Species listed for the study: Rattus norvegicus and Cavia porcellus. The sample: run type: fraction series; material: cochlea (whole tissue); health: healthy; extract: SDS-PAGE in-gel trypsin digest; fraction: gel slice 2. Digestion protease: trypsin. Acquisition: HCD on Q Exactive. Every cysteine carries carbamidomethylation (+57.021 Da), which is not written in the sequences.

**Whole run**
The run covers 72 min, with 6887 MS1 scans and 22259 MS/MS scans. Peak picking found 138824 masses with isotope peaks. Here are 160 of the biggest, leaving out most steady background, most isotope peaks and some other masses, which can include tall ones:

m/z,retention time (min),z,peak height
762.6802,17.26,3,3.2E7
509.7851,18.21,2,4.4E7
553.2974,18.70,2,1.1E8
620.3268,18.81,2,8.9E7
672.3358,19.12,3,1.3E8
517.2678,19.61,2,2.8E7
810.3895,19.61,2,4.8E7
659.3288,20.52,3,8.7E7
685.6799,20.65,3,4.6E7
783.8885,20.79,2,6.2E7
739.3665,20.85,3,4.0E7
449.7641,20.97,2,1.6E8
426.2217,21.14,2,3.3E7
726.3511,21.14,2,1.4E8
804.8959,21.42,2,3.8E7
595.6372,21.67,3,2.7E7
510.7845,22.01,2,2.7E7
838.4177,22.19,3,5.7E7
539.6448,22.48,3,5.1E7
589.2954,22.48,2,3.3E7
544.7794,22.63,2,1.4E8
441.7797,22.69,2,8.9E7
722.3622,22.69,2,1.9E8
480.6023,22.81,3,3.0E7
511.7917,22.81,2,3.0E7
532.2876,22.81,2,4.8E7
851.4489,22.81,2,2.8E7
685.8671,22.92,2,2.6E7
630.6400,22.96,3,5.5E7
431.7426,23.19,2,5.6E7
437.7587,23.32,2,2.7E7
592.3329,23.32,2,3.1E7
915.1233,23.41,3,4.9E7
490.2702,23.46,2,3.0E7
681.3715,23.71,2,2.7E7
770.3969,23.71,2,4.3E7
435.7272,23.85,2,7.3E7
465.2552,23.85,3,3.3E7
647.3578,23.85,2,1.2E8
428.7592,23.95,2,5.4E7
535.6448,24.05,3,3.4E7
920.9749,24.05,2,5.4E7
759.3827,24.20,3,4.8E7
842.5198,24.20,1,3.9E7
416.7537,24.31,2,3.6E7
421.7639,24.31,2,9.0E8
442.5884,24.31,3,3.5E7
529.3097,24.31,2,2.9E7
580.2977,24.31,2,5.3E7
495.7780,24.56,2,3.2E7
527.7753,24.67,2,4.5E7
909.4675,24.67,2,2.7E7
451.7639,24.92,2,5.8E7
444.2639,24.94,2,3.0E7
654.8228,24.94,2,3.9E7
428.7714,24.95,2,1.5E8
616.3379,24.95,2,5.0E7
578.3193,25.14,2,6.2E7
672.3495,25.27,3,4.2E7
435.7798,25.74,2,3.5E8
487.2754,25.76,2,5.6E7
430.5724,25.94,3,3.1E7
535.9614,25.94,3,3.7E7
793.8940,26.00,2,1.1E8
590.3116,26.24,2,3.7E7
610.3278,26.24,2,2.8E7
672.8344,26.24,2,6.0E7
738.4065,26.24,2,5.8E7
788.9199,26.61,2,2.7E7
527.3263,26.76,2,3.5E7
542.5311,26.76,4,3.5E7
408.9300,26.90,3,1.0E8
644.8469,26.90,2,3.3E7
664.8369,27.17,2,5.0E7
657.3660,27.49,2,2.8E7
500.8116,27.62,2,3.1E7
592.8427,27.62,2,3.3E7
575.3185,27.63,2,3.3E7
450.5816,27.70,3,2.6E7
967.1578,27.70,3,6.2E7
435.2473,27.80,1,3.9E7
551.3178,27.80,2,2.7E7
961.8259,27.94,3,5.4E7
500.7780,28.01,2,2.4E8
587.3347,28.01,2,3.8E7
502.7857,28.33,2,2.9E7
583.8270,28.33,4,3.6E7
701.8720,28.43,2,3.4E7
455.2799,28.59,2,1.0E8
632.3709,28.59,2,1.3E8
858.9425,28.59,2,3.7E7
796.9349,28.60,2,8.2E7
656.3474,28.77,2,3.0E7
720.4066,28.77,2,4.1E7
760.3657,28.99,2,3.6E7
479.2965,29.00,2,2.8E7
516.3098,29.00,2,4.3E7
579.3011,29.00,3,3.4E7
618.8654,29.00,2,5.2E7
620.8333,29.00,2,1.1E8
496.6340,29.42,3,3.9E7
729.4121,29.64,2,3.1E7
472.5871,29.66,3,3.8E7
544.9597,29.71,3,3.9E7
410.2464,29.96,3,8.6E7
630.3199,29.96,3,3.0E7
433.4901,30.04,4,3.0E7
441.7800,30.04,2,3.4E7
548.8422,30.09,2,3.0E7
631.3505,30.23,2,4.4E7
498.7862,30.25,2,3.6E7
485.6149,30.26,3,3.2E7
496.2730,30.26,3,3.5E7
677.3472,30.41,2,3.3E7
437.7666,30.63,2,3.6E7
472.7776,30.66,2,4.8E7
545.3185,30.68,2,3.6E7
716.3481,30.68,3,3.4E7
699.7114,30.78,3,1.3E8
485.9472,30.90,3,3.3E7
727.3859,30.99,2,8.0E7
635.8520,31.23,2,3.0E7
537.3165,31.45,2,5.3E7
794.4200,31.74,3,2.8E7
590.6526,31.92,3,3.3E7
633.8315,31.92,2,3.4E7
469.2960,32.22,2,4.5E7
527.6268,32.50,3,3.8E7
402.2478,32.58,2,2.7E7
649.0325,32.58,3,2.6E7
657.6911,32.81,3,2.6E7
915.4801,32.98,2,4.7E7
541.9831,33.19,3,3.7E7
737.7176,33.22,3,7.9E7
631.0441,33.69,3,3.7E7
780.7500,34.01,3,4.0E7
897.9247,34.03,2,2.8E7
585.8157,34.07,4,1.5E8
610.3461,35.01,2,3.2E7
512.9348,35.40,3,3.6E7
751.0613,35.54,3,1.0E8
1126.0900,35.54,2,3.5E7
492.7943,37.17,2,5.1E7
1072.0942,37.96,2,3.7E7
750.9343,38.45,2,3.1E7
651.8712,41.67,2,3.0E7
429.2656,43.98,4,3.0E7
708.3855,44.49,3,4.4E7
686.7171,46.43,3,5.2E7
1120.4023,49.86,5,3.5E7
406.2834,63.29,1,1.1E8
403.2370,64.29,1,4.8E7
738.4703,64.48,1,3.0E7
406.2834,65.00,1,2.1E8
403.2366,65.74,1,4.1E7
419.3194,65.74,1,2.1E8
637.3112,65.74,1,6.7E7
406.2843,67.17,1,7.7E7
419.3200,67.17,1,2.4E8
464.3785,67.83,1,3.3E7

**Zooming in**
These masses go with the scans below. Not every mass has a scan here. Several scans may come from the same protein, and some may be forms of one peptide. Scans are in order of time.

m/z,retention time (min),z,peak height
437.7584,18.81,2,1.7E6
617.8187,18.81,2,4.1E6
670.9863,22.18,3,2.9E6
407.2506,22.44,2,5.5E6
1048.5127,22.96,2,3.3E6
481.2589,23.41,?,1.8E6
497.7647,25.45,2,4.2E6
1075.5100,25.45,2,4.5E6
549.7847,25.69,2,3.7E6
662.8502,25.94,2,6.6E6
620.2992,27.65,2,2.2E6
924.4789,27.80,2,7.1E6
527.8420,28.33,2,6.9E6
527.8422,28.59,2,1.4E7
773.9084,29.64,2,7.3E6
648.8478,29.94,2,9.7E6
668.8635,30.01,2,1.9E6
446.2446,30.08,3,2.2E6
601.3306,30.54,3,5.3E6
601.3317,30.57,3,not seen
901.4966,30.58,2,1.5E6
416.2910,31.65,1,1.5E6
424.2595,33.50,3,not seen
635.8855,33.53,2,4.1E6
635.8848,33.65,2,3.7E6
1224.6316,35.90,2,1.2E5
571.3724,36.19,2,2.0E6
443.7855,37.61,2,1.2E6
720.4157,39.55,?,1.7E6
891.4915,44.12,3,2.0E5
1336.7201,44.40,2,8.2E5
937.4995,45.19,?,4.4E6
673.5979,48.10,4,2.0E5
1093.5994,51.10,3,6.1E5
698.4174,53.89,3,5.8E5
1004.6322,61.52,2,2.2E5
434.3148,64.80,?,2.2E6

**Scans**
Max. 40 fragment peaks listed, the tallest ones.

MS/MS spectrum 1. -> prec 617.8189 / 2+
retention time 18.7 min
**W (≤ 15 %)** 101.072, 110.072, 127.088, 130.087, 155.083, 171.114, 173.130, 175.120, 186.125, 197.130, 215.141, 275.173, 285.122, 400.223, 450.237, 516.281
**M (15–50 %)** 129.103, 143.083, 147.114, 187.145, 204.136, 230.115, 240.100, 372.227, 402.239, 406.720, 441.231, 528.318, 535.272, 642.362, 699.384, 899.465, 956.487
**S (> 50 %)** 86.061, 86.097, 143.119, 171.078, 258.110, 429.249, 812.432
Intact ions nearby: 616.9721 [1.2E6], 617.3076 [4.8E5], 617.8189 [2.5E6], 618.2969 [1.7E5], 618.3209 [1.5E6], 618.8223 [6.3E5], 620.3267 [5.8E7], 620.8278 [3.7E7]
Top candidate: ITVDSTTDGPTK
Certainty: 90%
Fragment matches:
86.097 → immonium L/I
129.103 → y1-H2O
130.087 → y1-NH3
147.114 → y1
187.145 → a2
197.130 → b2-H2O
215.141 → b2
402.239 → y4

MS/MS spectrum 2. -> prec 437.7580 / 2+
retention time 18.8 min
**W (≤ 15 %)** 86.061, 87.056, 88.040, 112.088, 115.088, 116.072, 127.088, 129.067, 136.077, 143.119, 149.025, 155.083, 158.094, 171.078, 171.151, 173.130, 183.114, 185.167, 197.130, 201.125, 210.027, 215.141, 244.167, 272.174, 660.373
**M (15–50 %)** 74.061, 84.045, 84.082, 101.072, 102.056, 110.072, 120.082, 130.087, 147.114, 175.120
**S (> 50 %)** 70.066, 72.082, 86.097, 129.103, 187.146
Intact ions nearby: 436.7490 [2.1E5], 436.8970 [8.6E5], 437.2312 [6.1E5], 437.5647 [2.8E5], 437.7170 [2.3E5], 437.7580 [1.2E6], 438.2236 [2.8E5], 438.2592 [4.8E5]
Top candidate: TITVTPSR
Certainty: 75%
Fragment matches:
70.066 → immonium P
72.082 → immonium V
74.061 → a1
86.097 → immonium L/I
112.088 → immonium R-NH3
158.094 → y1-NH3
173.130 → TV-CO internal
175.120 → y1
183.114 → TV-H2O internal
187.146 → a2
197.130 → b2-H2O
201.125 → TV internal
215.141 → b2
660.373 → y6

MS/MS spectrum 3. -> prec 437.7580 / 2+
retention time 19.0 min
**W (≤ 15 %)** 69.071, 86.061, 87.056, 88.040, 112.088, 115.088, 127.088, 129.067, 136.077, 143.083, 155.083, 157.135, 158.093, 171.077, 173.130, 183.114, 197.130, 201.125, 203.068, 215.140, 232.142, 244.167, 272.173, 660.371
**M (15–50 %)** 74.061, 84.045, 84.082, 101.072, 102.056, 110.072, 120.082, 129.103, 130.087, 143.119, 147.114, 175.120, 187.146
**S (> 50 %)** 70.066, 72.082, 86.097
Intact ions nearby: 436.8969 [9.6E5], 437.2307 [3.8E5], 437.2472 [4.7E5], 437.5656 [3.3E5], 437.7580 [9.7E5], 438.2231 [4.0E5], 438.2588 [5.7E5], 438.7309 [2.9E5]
Top candidate: TITVTPSR
Certainty: 40%
Fragment matches:
70.066 → immonium P
72.082 → immonium V
74.061 → a1
86.097 → immonium L/I
112.088 → immonium R-NH3
158.093 → y1-NH3
173.130 → TV-CO internal
175.120 → y1
183.114 → TV-H2O internal
187.146 → a2
197.130 → b2-H2O
201.125 → TV internal
215.140 → b2
660.371 → y6

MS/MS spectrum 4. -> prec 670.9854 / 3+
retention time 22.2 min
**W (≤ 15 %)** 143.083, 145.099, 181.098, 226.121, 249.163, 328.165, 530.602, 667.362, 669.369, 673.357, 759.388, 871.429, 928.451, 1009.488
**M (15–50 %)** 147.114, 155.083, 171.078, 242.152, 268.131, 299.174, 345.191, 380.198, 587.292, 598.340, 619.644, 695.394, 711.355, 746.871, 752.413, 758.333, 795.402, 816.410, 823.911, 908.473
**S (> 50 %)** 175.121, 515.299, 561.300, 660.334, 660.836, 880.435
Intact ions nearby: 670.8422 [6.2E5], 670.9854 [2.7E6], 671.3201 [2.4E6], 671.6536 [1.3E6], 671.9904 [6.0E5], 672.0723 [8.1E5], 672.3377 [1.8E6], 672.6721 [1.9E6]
Top candidate: no confident match

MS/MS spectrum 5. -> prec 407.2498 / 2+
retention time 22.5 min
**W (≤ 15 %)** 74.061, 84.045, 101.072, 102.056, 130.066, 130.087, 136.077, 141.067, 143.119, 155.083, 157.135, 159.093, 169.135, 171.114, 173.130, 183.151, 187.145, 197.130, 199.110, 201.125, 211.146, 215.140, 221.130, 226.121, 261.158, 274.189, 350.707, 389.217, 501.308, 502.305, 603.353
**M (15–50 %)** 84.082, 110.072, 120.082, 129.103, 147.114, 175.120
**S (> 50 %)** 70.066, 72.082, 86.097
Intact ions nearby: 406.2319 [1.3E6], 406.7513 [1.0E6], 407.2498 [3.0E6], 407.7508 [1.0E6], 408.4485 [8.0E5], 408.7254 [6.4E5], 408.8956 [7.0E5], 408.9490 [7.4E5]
Top candidate: LPTLGAGGK
Certainty: 99%
Fragment matches:
70.066 → immonium P
74.061 → immonium T
84.082 → immonium K-NH3
86.097 → immonium L/I
129.103 → y1-H2O
130.087 → y1-NH3
143.119 → LG-CO internal
147.114 → y1
171.114 → LG internal
183.151 → a2
187.145 → TL-CO internal
197.130 → TL-H2O internal
199.110 → PT internal
211.146 → b2
215.140 → TL internal
261.158 → y3
350.707 → y8 2+
389.217 → y5
502.305 → y6
603.353 → y7

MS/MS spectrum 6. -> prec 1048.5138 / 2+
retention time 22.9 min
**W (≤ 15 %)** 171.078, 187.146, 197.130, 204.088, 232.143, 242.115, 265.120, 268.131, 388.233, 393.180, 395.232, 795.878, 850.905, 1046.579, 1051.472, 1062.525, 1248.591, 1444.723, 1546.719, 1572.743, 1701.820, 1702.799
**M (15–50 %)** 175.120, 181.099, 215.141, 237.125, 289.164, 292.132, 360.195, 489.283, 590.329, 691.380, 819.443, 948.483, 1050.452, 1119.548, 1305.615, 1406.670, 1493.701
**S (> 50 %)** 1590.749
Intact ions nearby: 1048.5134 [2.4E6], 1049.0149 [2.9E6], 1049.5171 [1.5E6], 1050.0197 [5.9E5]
Top candidate: ITYQPSTGEGNEQTTTVGGR
Certainty: 99%
Fragment matches:
175.120 → y1
187.146 → a2
197.130 → b2-H2O
215.141 → b2
232.143 → y2
237.125 → TY-CO internal
265.120 → TY internal
289.164 → y3
292.132 → YQ internal
360.195 → b3-H2O
388.233 → y4
393.180 → TYQ internal
489.283 → y5
590.329 → y6
691.380 → y7
795.878 → y16 2+
819.443 → y8
850.905 → y17-H2O 2+
948.483 → y9
1062.525 → y10
1119.548 → y11
1248.591 → y12
1305.615 → y13
1406.670 → y14
1493.701 → y15
1572.743 → y16-H2O
1590.749 → y16

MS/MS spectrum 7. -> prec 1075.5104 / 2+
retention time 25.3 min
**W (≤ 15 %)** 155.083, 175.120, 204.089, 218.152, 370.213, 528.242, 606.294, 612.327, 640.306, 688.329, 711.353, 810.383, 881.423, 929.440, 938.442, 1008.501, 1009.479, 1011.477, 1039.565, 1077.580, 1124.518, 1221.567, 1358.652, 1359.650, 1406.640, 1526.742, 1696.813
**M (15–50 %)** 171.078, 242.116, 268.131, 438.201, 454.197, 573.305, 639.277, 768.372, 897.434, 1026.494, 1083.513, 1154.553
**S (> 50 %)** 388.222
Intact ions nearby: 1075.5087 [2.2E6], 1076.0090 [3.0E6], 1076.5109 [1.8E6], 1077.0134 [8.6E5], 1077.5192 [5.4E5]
Top candidate: unknown

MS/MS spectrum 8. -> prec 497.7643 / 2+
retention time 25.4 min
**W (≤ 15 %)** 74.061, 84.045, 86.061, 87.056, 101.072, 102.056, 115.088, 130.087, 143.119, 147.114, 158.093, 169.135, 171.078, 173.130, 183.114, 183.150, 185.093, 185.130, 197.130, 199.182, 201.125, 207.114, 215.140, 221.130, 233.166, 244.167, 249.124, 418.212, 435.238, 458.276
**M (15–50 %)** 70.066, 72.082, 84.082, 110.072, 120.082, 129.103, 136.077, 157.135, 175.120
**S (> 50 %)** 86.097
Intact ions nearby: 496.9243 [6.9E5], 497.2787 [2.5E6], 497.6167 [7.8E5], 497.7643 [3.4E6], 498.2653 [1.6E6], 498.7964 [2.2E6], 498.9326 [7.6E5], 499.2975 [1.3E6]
Top candidate: AINNFPYR
Certainty: 85%
Fragment matches:
70.066 → immonium P
86.097 → immonium L/I
87.056 → immonium N
120.082 → immonium F
136.077 → immonium Y
157.135 → a2
158.093 → y1-NH3
175.120 → y1
185.130 → b2
418.212 → y3-NH3
435.238 → y3

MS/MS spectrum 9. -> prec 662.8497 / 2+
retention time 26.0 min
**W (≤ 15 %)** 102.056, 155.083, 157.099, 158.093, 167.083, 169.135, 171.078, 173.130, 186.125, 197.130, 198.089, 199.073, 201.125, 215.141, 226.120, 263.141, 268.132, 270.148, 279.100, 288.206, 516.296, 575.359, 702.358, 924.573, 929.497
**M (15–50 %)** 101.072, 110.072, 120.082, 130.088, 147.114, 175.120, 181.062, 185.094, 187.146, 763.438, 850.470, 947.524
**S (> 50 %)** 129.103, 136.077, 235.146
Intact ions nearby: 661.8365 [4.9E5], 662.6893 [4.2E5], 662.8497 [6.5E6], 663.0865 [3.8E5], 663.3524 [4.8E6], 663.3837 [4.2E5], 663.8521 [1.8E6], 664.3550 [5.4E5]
Top candidate: VYDPSTSTLSVR
Certainty: 99%
Fragment matches:
136.077 → immonium Y
157.099 → PS-CO internal
158.093 → y1-NH3
167.083 → PS-H2O internal
173.130 → LS-CO internal
175.120 → y1
185.094 → PS internal
187.146 → TL-CO internal
197.130 → TL-H2O internal
201.125 → LS internal
215.141 → TL internal
235.146 → a2
263.141 → b2
279.100 → YD internal
575.359 → y5
763.438 → y7
850.470 → y8
947.524 → y9

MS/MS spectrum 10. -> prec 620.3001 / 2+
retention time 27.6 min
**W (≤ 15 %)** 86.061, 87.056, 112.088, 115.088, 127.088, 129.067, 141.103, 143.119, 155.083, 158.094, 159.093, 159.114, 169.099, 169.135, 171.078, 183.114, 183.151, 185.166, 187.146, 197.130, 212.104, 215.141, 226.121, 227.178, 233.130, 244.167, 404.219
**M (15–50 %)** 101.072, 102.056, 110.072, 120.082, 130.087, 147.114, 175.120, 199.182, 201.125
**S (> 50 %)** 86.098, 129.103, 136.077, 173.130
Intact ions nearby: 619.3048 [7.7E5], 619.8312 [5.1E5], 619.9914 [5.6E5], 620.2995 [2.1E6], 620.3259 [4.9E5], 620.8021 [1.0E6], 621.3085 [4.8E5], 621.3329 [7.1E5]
Top candidate: SLYDDIEAGEK
Certainty: 90%
Fragment matches:
86.098 → immonium L/I
102.056 → immonium E
129.103 → y1-H2O
130.087 → y1-NH3
136.077 → immonium Y
147.114 → y1
173.130 → a2
183.114 → b2-H2O
201.125 → b2
404.219 → y4

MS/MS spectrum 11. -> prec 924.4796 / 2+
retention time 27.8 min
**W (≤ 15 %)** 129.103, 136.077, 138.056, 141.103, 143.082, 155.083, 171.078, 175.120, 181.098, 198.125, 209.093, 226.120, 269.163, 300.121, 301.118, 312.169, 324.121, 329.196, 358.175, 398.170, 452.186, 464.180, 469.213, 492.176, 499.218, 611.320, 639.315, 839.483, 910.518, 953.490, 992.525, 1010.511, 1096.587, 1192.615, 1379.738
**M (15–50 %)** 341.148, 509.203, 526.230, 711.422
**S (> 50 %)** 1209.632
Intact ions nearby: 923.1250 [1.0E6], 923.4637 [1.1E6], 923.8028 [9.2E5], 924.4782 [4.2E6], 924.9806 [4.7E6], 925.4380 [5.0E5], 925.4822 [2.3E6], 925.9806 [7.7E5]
Top candidate: not identified

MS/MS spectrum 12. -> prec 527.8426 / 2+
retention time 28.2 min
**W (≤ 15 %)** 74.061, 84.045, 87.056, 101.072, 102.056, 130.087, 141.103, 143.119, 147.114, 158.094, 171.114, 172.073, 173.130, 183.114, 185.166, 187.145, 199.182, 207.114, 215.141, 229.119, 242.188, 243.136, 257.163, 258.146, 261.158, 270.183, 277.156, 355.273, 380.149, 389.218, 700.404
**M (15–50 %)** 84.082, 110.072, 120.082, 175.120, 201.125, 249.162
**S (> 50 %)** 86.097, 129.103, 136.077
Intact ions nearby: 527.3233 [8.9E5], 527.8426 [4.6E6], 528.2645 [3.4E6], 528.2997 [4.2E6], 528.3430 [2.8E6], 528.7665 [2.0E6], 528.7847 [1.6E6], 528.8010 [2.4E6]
Compared with scan 5, this peptide measures about 241.19 Da heavier. Recurring here: that scan's y1, y3 and y5.
Top candidate: LKLPTLGAGGK
Certainty: 99%
Fragment matches:
74.061 → immonium T
84.082 → immonium K-NH3
86.097 → immonium L/I
129.103 → y1-H2O
130.087 → y1-NH3
147.114 → y1
242.188 → b2
261.158 → y3
355.273 → b3
389.218 → y5
700.404 → y8

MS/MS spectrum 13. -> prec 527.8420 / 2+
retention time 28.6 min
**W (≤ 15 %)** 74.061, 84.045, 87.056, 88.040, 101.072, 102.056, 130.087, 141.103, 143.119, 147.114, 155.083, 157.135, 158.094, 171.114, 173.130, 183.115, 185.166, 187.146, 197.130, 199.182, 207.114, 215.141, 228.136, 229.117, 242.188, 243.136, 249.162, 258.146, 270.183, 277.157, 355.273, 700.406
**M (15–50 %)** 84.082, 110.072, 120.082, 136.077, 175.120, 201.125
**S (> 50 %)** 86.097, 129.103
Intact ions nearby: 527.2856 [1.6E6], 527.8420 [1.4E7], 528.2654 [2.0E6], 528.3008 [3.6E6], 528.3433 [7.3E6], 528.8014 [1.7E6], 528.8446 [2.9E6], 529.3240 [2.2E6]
The same precursor as scan 12 and at about the same time. Shared peaks include that scan's b2, b3, y1 and y8.
Top candidate: LKLPTLGAGGK
Certainty: 90%
Fragment matches:
74.061 → immonium T
84.082 → immonium K-NH3
86.097 → immonium L/I
129.103 → y1-H2O
130.087 → y1-NH3
147.114 → y1
242.188 → b2
243.136 → y6-NH3 2+
355.273 → b3
700.406 → y8

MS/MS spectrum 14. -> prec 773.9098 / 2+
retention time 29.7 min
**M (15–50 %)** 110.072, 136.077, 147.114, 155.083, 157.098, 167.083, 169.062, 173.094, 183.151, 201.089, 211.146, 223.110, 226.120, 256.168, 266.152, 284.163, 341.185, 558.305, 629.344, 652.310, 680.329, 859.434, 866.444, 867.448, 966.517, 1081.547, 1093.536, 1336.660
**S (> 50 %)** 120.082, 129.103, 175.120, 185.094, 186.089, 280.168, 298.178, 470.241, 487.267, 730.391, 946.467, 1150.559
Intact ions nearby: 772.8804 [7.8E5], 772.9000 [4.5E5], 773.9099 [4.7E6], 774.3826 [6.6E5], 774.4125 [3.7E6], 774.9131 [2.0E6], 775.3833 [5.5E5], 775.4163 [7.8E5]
Top candidate: LPSVGFSETAAPGSAR
Certainty: 99%
Fragment matches:
120.082 → immonium F
129.103 → VG-CO internal
155.083 → PG internal
157.098 → VG internal
167.083 → PS-H2O internal
173.094 → TA internal
175.120 → y1
183.151 → a2
185.094 → PS internal
211.146 → b2
226.120 → APG internal
266.152 → PSV-H2O internal
280.168 → b3-H2O
284.163 → PSV internal
298.178 → b3
341.185 → PSVG internal
470.241 → y5-NH3
487.267 → y5
558.305 → y6
629.344 → y7
730.391 → y8
859.434 → y9
946.467 → y10
1093.536 → y11
1150.559 → y12
1336.660 → y14

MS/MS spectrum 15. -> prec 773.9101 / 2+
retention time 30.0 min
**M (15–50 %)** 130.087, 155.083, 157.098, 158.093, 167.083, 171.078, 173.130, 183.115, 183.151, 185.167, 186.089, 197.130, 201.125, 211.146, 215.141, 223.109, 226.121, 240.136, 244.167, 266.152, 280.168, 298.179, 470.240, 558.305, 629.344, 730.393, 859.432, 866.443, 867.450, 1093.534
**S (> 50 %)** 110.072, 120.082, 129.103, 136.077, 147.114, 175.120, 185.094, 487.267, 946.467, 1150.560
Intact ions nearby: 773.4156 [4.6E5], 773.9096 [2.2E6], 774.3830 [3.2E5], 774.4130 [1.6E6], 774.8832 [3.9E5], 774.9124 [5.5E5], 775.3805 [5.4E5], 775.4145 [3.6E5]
The same precursor as scan 14 and at about the same time. Recurring here: that scan's y5, y6, y7, y8, y9, y10, y11 and y12.
Top candidate: LPSVGFSETAAPGSAR
Certainty: 99%
Fragment matches:
120.082 → immonium F
129.103 → VG-CO internal
155.083 → PG internal
157.098 → VG internal
158.093 → y1-NH3
167.083 → PS-H2O internal
175.120 → y1
183.151 → a2
185.094 → PS internal
211.146 → b2
226.121 → APG internal
240.136 → AAP internal
280.168 → b3-H2O
298.179 → b3
470.240 → y5-NH3
487.267 → y5
558.305 → y6
629.344 → y7
730.393 → y8
859.432 → y9
946.467 → y10
1093.534 → y11
1150.560 → y12

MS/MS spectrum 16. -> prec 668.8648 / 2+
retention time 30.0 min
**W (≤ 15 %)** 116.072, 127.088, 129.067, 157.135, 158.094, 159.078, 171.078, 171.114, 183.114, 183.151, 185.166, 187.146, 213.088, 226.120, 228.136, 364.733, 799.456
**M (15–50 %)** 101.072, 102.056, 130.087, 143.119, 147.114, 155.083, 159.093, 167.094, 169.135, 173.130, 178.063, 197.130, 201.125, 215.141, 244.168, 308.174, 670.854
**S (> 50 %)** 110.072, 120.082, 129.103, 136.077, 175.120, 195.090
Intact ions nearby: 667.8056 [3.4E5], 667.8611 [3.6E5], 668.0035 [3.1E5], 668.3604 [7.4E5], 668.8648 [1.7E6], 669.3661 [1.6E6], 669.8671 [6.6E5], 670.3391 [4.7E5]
Top candidate: GHLETPVWIER
Certainty: 90%
Fragment matches:
102.056 → immonium E
110.072 → immonium H
158.094 → y1-NH3
159.093 → immonium W
167.094 → a2
175.120 → y1
195.090 → b2
308.174 → b3
799.456 → y6

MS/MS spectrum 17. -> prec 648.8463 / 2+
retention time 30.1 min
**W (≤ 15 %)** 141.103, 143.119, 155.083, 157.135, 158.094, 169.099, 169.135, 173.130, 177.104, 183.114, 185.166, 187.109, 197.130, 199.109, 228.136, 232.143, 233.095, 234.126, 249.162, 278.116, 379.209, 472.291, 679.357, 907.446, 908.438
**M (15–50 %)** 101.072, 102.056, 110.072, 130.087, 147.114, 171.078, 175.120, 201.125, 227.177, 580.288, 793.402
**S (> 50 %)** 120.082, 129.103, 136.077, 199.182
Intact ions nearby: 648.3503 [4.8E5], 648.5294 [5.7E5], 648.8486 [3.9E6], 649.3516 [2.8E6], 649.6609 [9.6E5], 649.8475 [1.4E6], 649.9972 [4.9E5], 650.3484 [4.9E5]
Top candidate: LLYNNVSNFGR
Certainty: 99%
Fragment matches:
120.082 → immonium F
136.077 → immonium Y
158.094 → y1-NH3
169.099 → VS-H2O internal
175.120 → y1
187.109 → VS internal
199.182 → a2
227.177 → b2
232.143 → y2
278.116 → YN internal
379.209 → y3
580.288 → y5
679.357 → y6
793.402 → y7
907.446 → y8

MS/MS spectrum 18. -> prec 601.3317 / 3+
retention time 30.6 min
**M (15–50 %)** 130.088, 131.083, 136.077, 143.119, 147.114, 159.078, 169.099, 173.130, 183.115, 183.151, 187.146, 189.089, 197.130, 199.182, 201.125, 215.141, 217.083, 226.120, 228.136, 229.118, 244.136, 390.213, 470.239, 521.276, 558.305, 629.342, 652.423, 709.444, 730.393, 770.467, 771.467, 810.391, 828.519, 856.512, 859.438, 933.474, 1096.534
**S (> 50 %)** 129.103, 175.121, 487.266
Compared with scan 15, this peptide measures about 255.17 Da heavier. Recurring here: scan 15's y1, y5, y6, y7, y8 and y9.
Top candidate: VRLPSVGFSETAAPGSAR
Certainty: 99%
Fragment matches:
131.083 → SA-CO internal
159.078 → SA internal
169.099 → AP internal
175.121 → y1
189.089 → SE-CO internal
217.083 → SE internal
226.120 → APG internal
244.136 → y5 2+
390.213 → y4
470.239 → y5-NH3
487.266 → y5
558.305 → y6
629.342 → y7
652.423 → b6
709.444 → b7
730.393 → y8
828.519 → a8
856.512 → b8
859.438 → y9

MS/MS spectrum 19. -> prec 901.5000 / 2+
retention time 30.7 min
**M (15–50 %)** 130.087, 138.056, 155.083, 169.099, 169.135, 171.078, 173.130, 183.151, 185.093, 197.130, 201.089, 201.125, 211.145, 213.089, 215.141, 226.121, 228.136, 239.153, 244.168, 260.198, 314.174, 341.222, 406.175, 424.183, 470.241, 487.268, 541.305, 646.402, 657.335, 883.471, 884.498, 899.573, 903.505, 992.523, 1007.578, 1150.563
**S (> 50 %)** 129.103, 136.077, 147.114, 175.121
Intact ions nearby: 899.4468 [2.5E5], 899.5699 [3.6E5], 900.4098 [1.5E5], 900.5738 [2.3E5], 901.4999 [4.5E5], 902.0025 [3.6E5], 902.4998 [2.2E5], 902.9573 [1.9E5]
Against scan 15, this peptide measures about 255.18 Da heavier. Shared peaks include that scan's y1, y5 and y12.
Top candidate: VRLPSVGFSETAAPGSAR
Certainty: 60%
Fragment matches:
175.121 → y1
239.153 → b2-NH3
470.241 → y5-NH3
487.268 → y5
1150.563 → y12

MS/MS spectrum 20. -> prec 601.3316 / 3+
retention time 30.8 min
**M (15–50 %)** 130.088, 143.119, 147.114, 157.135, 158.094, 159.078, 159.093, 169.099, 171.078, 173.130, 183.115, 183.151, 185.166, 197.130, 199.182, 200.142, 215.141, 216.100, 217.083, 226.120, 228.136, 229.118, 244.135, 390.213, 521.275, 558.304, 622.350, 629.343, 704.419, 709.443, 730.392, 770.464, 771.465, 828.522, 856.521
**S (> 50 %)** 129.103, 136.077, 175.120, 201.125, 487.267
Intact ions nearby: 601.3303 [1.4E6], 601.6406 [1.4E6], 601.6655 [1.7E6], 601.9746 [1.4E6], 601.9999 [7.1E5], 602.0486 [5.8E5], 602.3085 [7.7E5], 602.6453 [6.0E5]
Same precursor as scan 18 and at about the same time. Recurring here: that scan's b8, y1, y4, y5, y5 2+, y6, y7 and y8.
Top candidate: VRLPSVGFSETAAPGSAR
Certainty: 90%
Fragment matches:
158.094 → y1-NH3
175.120 → y1
216.100 → GSA internal
226.120 → APG internal
244.135 → y5 2+
390.213 → y4
487.267 → y5
558.304 → y6
629.343 → y7
709.443 → b7
730.392 → y8
828.522 → a8
856.521 → b8

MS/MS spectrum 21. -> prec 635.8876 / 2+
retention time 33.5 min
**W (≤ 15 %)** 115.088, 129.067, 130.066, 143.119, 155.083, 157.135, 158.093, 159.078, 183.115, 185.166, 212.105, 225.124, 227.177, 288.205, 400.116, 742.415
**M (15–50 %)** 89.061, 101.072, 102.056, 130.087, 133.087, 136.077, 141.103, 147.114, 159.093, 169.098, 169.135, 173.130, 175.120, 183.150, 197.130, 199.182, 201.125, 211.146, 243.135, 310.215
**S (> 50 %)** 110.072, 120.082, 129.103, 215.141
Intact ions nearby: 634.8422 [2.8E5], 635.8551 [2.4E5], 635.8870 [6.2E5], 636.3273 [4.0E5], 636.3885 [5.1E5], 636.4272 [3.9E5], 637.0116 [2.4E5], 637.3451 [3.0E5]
Top candidate: SVVSLKRGAEPK
Certainty: 60%
Fragment matches:
102.056 → immonium E
129.103 → y1-H2O
130.087 → y1-NH3
147.114 → y1
169.098 → b2-H2O

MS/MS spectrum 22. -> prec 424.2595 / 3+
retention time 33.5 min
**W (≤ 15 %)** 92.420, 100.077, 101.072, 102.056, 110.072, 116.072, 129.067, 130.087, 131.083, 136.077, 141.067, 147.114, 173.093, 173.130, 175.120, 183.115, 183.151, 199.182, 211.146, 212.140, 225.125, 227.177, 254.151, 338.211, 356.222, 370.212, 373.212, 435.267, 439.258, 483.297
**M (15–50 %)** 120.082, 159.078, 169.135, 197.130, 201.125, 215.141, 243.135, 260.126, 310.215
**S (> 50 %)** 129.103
Top candidate: SVVSLKRGAEPK
Certainty: 60%
Fragment matches:
102.056 → immonium E
129.103 → y1-H2O
130.087 → y1-NH3
147.114 → y1
373.212 → b4

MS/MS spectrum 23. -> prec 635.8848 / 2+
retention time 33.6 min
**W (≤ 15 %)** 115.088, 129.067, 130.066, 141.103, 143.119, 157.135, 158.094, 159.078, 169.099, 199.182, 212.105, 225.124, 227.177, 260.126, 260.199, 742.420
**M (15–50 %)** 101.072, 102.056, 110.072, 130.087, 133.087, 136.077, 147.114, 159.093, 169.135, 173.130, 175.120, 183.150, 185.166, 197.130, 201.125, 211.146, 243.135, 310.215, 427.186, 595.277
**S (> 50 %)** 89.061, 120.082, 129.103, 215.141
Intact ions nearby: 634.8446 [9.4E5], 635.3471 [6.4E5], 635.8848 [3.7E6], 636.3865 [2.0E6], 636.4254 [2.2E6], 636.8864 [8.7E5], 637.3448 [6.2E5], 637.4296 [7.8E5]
Top candidate: SVVSLKRGAEPK
Certainty: 60%
Fragment matches:
102.056 → immonium E
129.103 → y1-H2O
130.087 → y1-NH3
147.114 → y1
169.099 → b2-H2O

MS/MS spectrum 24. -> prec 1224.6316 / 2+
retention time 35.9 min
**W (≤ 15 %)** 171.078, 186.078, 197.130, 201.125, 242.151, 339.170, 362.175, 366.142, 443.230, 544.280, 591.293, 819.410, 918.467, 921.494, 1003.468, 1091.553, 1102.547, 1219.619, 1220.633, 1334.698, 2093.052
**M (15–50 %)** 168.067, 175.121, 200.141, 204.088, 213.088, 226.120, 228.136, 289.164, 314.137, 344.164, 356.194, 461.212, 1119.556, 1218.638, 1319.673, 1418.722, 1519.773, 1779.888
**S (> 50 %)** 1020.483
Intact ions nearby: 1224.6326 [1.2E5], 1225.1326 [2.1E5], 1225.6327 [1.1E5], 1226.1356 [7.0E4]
Top candidate: NLQPDTPYTVTVVPVYAEGDGGR
Certainty: 99%
Fragment matches:
175.121 → y1
197.130 → VP internal
200.141 → a2
201.125 → TV internal
213.088 → PD internal
226.120 → QP internal
228.136 → b2
242.151 → LQ internal
289.164 → y3
314.137 → PDT internal
339.170 → b3-NH3
344.164 → TPY-H2O internal
356.194 → b3
362.175 → TPY internal
461.212 → y5
1003.468 → y10-NH3
1020.483 → y10
1102.547 → y21-NH3 2+
1119.556 → y11
1218.638 → y12
1319.673 → y13
1418.722 → y14
1519.773 → y15
1779.888 → y17
2093.052 → y20

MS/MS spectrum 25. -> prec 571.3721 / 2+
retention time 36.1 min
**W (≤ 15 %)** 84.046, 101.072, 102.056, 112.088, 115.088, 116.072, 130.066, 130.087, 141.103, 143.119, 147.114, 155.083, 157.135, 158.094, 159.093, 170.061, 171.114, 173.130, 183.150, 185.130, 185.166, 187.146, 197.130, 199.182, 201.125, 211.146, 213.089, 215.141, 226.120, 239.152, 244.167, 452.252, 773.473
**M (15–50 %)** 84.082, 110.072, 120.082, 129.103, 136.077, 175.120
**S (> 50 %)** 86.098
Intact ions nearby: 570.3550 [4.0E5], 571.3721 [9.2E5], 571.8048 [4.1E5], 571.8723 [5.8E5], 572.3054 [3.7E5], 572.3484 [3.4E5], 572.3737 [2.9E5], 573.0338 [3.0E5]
Top candidate: VRLPLFGLAR
Certainty: 60%
Fragment matches:
86.098 → immonium L/I
112.088 → immonium R-NH3
120.082 → immonium F
143.119 → GL-CO internal
157.135 → LA-CO internal
158.094 → y1-NH3
171.114 → GL internal
175.120 → y1
183.150 → LP-CO internal
185.130 → LA internal
211.146 → LP internal
239.152 → b2-NH3
773.473 → y7

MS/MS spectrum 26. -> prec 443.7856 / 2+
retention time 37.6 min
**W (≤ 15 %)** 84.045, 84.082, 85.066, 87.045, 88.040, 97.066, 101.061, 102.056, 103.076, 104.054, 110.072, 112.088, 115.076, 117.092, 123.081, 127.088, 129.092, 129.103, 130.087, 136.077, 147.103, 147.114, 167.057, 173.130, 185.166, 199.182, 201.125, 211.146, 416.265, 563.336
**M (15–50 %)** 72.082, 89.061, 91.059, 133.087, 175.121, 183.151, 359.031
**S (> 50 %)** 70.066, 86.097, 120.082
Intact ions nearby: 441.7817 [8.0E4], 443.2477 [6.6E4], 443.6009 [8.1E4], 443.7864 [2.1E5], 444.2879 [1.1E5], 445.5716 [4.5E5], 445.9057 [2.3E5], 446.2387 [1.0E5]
Top candidate: LPLFGLAR
Certainty: 95%
Fragment matches:
70.066 → immonium P
86.097 → immonium L/I
112.088 → immonium R-NH3
120.082 → immonium F
175.121 → y1
183.151 → a2
211.146 → b2
416.265 → y4
563.336 → y5

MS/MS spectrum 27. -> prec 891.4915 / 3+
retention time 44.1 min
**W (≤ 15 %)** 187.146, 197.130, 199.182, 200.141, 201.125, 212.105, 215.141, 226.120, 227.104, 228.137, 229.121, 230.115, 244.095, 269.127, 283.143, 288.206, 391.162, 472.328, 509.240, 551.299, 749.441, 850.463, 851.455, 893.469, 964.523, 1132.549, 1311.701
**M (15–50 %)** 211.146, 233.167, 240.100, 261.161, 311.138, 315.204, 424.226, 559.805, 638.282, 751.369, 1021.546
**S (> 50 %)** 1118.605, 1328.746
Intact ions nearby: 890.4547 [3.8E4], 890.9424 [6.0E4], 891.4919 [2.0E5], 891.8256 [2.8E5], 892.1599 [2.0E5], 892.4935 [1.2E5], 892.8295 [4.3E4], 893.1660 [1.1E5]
Top candidate: LFYAPAGGPEELVPIPGNTNYAILR
Certainty: 90%
Fragment matches:
197.130 → VP internal
211.146 → PI internal
212.105 → GGP internal
226.120 → PAG internal
227.104 → PE internal
233.167 → a2
261.161 → b2
269.127 → PGN internal
283.143 → PAGG internal
288.206 → y2
424.226 → b3
472.328 → y4
509.240 → PAGGPE internal
551.299 → y10-NH3 2+
559.805 → y10 2+
749.441 → y6
964.523 → y8
1021.546 → y9
1118.605 → y10
1132.549 → b11
1311.701 → y12-NH3
1328.746 → y12

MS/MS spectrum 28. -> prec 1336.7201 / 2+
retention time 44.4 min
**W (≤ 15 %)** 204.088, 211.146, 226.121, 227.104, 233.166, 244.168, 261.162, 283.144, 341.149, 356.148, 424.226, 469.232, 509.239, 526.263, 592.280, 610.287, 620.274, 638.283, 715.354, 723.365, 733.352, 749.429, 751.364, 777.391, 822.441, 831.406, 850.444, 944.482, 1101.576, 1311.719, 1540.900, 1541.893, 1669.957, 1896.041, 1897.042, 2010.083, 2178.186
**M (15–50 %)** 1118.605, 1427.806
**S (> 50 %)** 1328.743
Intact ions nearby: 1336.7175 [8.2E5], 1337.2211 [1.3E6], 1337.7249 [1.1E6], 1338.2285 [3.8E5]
Same neutral mass as scan 27, at another charge and at about the same time. Recurring here: that scan's b2, b3, y6, y10 and y12.
Top candidate: LFYAPAGGPEELVPIPGNTNYAILR
Certainty: 90%
Fragment matches:
211.146 → PI internal
226.121 → PAG internal
227.104 → PE internal
233.166 → a2
261.162 → b2
283.144 → PAGG internal
341.149 → GGPE internal
356.148 → PEE internal
424.226 → b3
469.232 → PEEL internal
509.239 → PAGGPE internal
749.429 → y6
777.391 → b8
1101.576 → y10-NH3
1118.605 → y10
1311.719 → y12-NH3
1328.743 → y12
1427.806 → y13
1540.900 → y14
1541.893 → y14 13C
1669.957 → y15
1896.041 → y17
1897.042 → y17 13C
2010.083 → y19
2178.186 → y21

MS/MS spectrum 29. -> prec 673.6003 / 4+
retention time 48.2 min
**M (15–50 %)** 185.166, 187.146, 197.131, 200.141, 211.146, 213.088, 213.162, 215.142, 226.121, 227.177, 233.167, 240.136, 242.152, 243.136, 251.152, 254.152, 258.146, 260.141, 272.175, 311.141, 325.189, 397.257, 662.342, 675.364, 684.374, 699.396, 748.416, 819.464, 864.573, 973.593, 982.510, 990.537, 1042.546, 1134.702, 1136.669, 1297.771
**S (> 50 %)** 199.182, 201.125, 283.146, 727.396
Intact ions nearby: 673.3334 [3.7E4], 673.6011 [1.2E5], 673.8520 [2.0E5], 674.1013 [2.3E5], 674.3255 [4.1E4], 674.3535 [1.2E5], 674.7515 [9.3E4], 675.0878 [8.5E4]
Top candidate: YFTWDPTRFPQPLNMLEHLASK
Certainty: 60%
Fragment matches:
201.125 → y4-NH3 2+
283.146 → a2
311.141 → b2
684.374 → y6
1042.546 → y9

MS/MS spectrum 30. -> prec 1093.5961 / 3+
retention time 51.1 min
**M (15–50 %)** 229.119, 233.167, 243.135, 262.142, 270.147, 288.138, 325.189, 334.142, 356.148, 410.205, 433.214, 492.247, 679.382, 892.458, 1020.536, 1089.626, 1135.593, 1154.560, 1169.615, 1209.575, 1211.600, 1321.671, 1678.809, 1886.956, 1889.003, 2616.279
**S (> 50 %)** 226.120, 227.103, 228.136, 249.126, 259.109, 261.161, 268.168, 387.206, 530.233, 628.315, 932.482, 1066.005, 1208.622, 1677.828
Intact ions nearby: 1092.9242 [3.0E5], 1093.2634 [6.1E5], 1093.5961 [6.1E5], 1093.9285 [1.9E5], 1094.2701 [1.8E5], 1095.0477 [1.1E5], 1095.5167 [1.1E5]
Top candidate: unknown

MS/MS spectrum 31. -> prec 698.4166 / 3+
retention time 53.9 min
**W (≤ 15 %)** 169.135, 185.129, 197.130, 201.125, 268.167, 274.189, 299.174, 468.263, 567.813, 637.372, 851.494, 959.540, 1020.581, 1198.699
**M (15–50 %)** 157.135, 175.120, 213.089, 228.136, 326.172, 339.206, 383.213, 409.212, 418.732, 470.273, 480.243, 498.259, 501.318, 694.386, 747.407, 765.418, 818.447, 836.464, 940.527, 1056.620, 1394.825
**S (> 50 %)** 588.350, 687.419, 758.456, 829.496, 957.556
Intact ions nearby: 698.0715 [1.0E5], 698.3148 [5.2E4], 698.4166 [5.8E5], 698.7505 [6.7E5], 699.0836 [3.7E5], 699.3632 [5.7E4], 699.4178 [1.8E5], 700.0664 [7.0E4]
Top candidate: ALNNLPALQAMTLALNRIR
Certainty: 30%
Fragment matches:
157.135 → a2
175.120 → y1
185.129 → b2
299.174 → b3
694.386 → b7

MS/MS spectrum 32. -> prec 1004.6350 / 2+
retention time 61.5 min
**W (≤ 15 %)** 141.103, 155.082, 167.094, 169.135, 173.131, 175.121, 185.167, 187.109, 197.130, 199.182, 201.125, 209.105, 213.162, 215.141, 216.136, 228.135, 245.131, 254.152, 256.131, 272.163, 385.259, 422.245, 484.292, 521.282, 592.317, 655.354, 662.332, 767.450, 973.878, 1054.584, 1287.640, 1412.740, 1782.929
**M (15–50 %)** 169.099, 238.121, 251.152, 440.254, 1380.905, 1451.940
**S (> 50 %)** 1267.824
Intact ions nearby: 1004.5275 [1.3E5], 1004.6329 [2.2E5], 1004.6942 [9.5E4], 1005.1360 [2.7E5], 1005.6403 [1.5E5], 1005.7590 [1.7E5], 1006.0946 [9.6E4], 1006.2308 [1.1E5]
Top candidate: unassigned

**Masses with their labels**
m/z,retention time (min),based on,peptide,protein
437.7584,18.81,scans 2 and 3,TITVTPSR (uncertain),"Itga6, if the peptide is right"
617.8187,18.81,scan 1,ITVDSTTDGPTK,Col12a1
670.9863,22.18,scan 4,unassigned,-
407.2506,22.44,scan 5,LPTLGAGGK,Prx
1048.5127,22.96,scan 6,ITYQPSTGEGNEQTTTVGGR,Col12a1
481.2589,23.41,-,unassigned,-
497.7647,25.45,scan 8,AINNFPYR,Col12a1
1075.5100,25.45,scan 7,unassigned,-
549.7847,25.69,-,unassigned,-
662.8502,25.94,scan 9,VYDPSTSTLSVR,Col12a1
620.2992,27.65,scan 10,SLYDDIEAGEK,Col12a1
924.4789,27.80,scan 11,unassigned,-
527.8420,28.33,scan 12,LKLPTLGAGGK,Prx
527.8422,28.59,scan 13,LKLPTLGAGGK,Prx
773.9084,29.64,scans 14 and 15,LPSVGFSETAAPGSAR,Prx
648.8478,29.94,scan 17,LLYNNVSNFGR,Cltc
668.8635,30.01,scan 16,GHLETPVWIER,Ganab
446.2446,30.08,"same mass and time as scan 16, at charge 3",GHLETPVWIER,Ganab
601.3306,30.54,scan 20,VRLPSVGFSETAAPGSAR,Prx
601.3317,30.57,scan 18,VRLPSVGFSETAAPGSAR,Prx
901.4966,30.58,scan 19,VRLPSVGFSETAAPGSAR (uncertain),"Prx, if the peptide is right"
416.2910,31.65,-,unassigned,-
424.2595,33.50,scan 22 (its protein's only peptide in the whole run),SVVSLKRGAEPK (uncertain),"Slx9, if the peptide is right (rests on one peptide)"
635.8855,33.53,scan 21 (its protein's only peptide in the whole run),SVVSLKRGAEPK (uncertain),"Slx9, if the peptide is right (rests on one peptide)"
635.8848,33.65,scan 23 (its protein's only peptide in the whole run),SVVSLKRGAEPK (uncertain),"Slx9, if the peptide is right (rests on one peptide)"
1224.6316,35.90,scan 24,NLQPDTPYTVTVVPVYAEGDGGR,Col12a1
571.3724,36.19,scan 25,VRLPLFGLAR (uncertain),"Prx, if the peptide is right"
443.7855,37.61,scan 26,LPLFGLAR,Prx
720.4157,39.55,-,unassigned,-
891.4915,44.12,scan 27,LFYAPAGGPEELVPIPGNTNYAILR,Col12a1
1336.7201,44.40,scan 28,LFYAPAGGPEELVPIPGNTNYAILR,Col12a1
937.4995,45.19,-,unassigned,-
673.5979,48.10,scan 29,YFTWDPTRFPQPLNMLEHLASK (uncertain),"Ganab, if the peptide is right"
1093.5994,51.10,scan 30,unassigned,-
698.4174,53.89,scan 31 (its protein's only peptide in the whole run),ALNNLPALQAMTLALNRIR (only a guess),"Lgr6, if the peptide is right (rests on one peptide)"
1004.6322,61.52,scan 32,unassigned,-
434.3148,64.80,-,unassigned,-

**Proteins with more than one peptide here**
- Scans 1, 6, 8, 9, 10, 24, 27 and 28: 7 peptides of Collagen type XII alpha 1 chain (Col12a1, A0A0G2KAJ7). These scans cover residues 57-68, 506-513, 941-951, 1787-1806, 1854-1865 and 1878-1925 of its 3064 residues.
- Scans 5, 12, 13, 14, 15, 18, 20 and 26: 5 peptides of Periaxin (Prx, Q63425). These scans cover residues 1173-1183, 1234-1241 and 1357-1374 of its 1383 residues. Scans 19 and 25 may belong here too.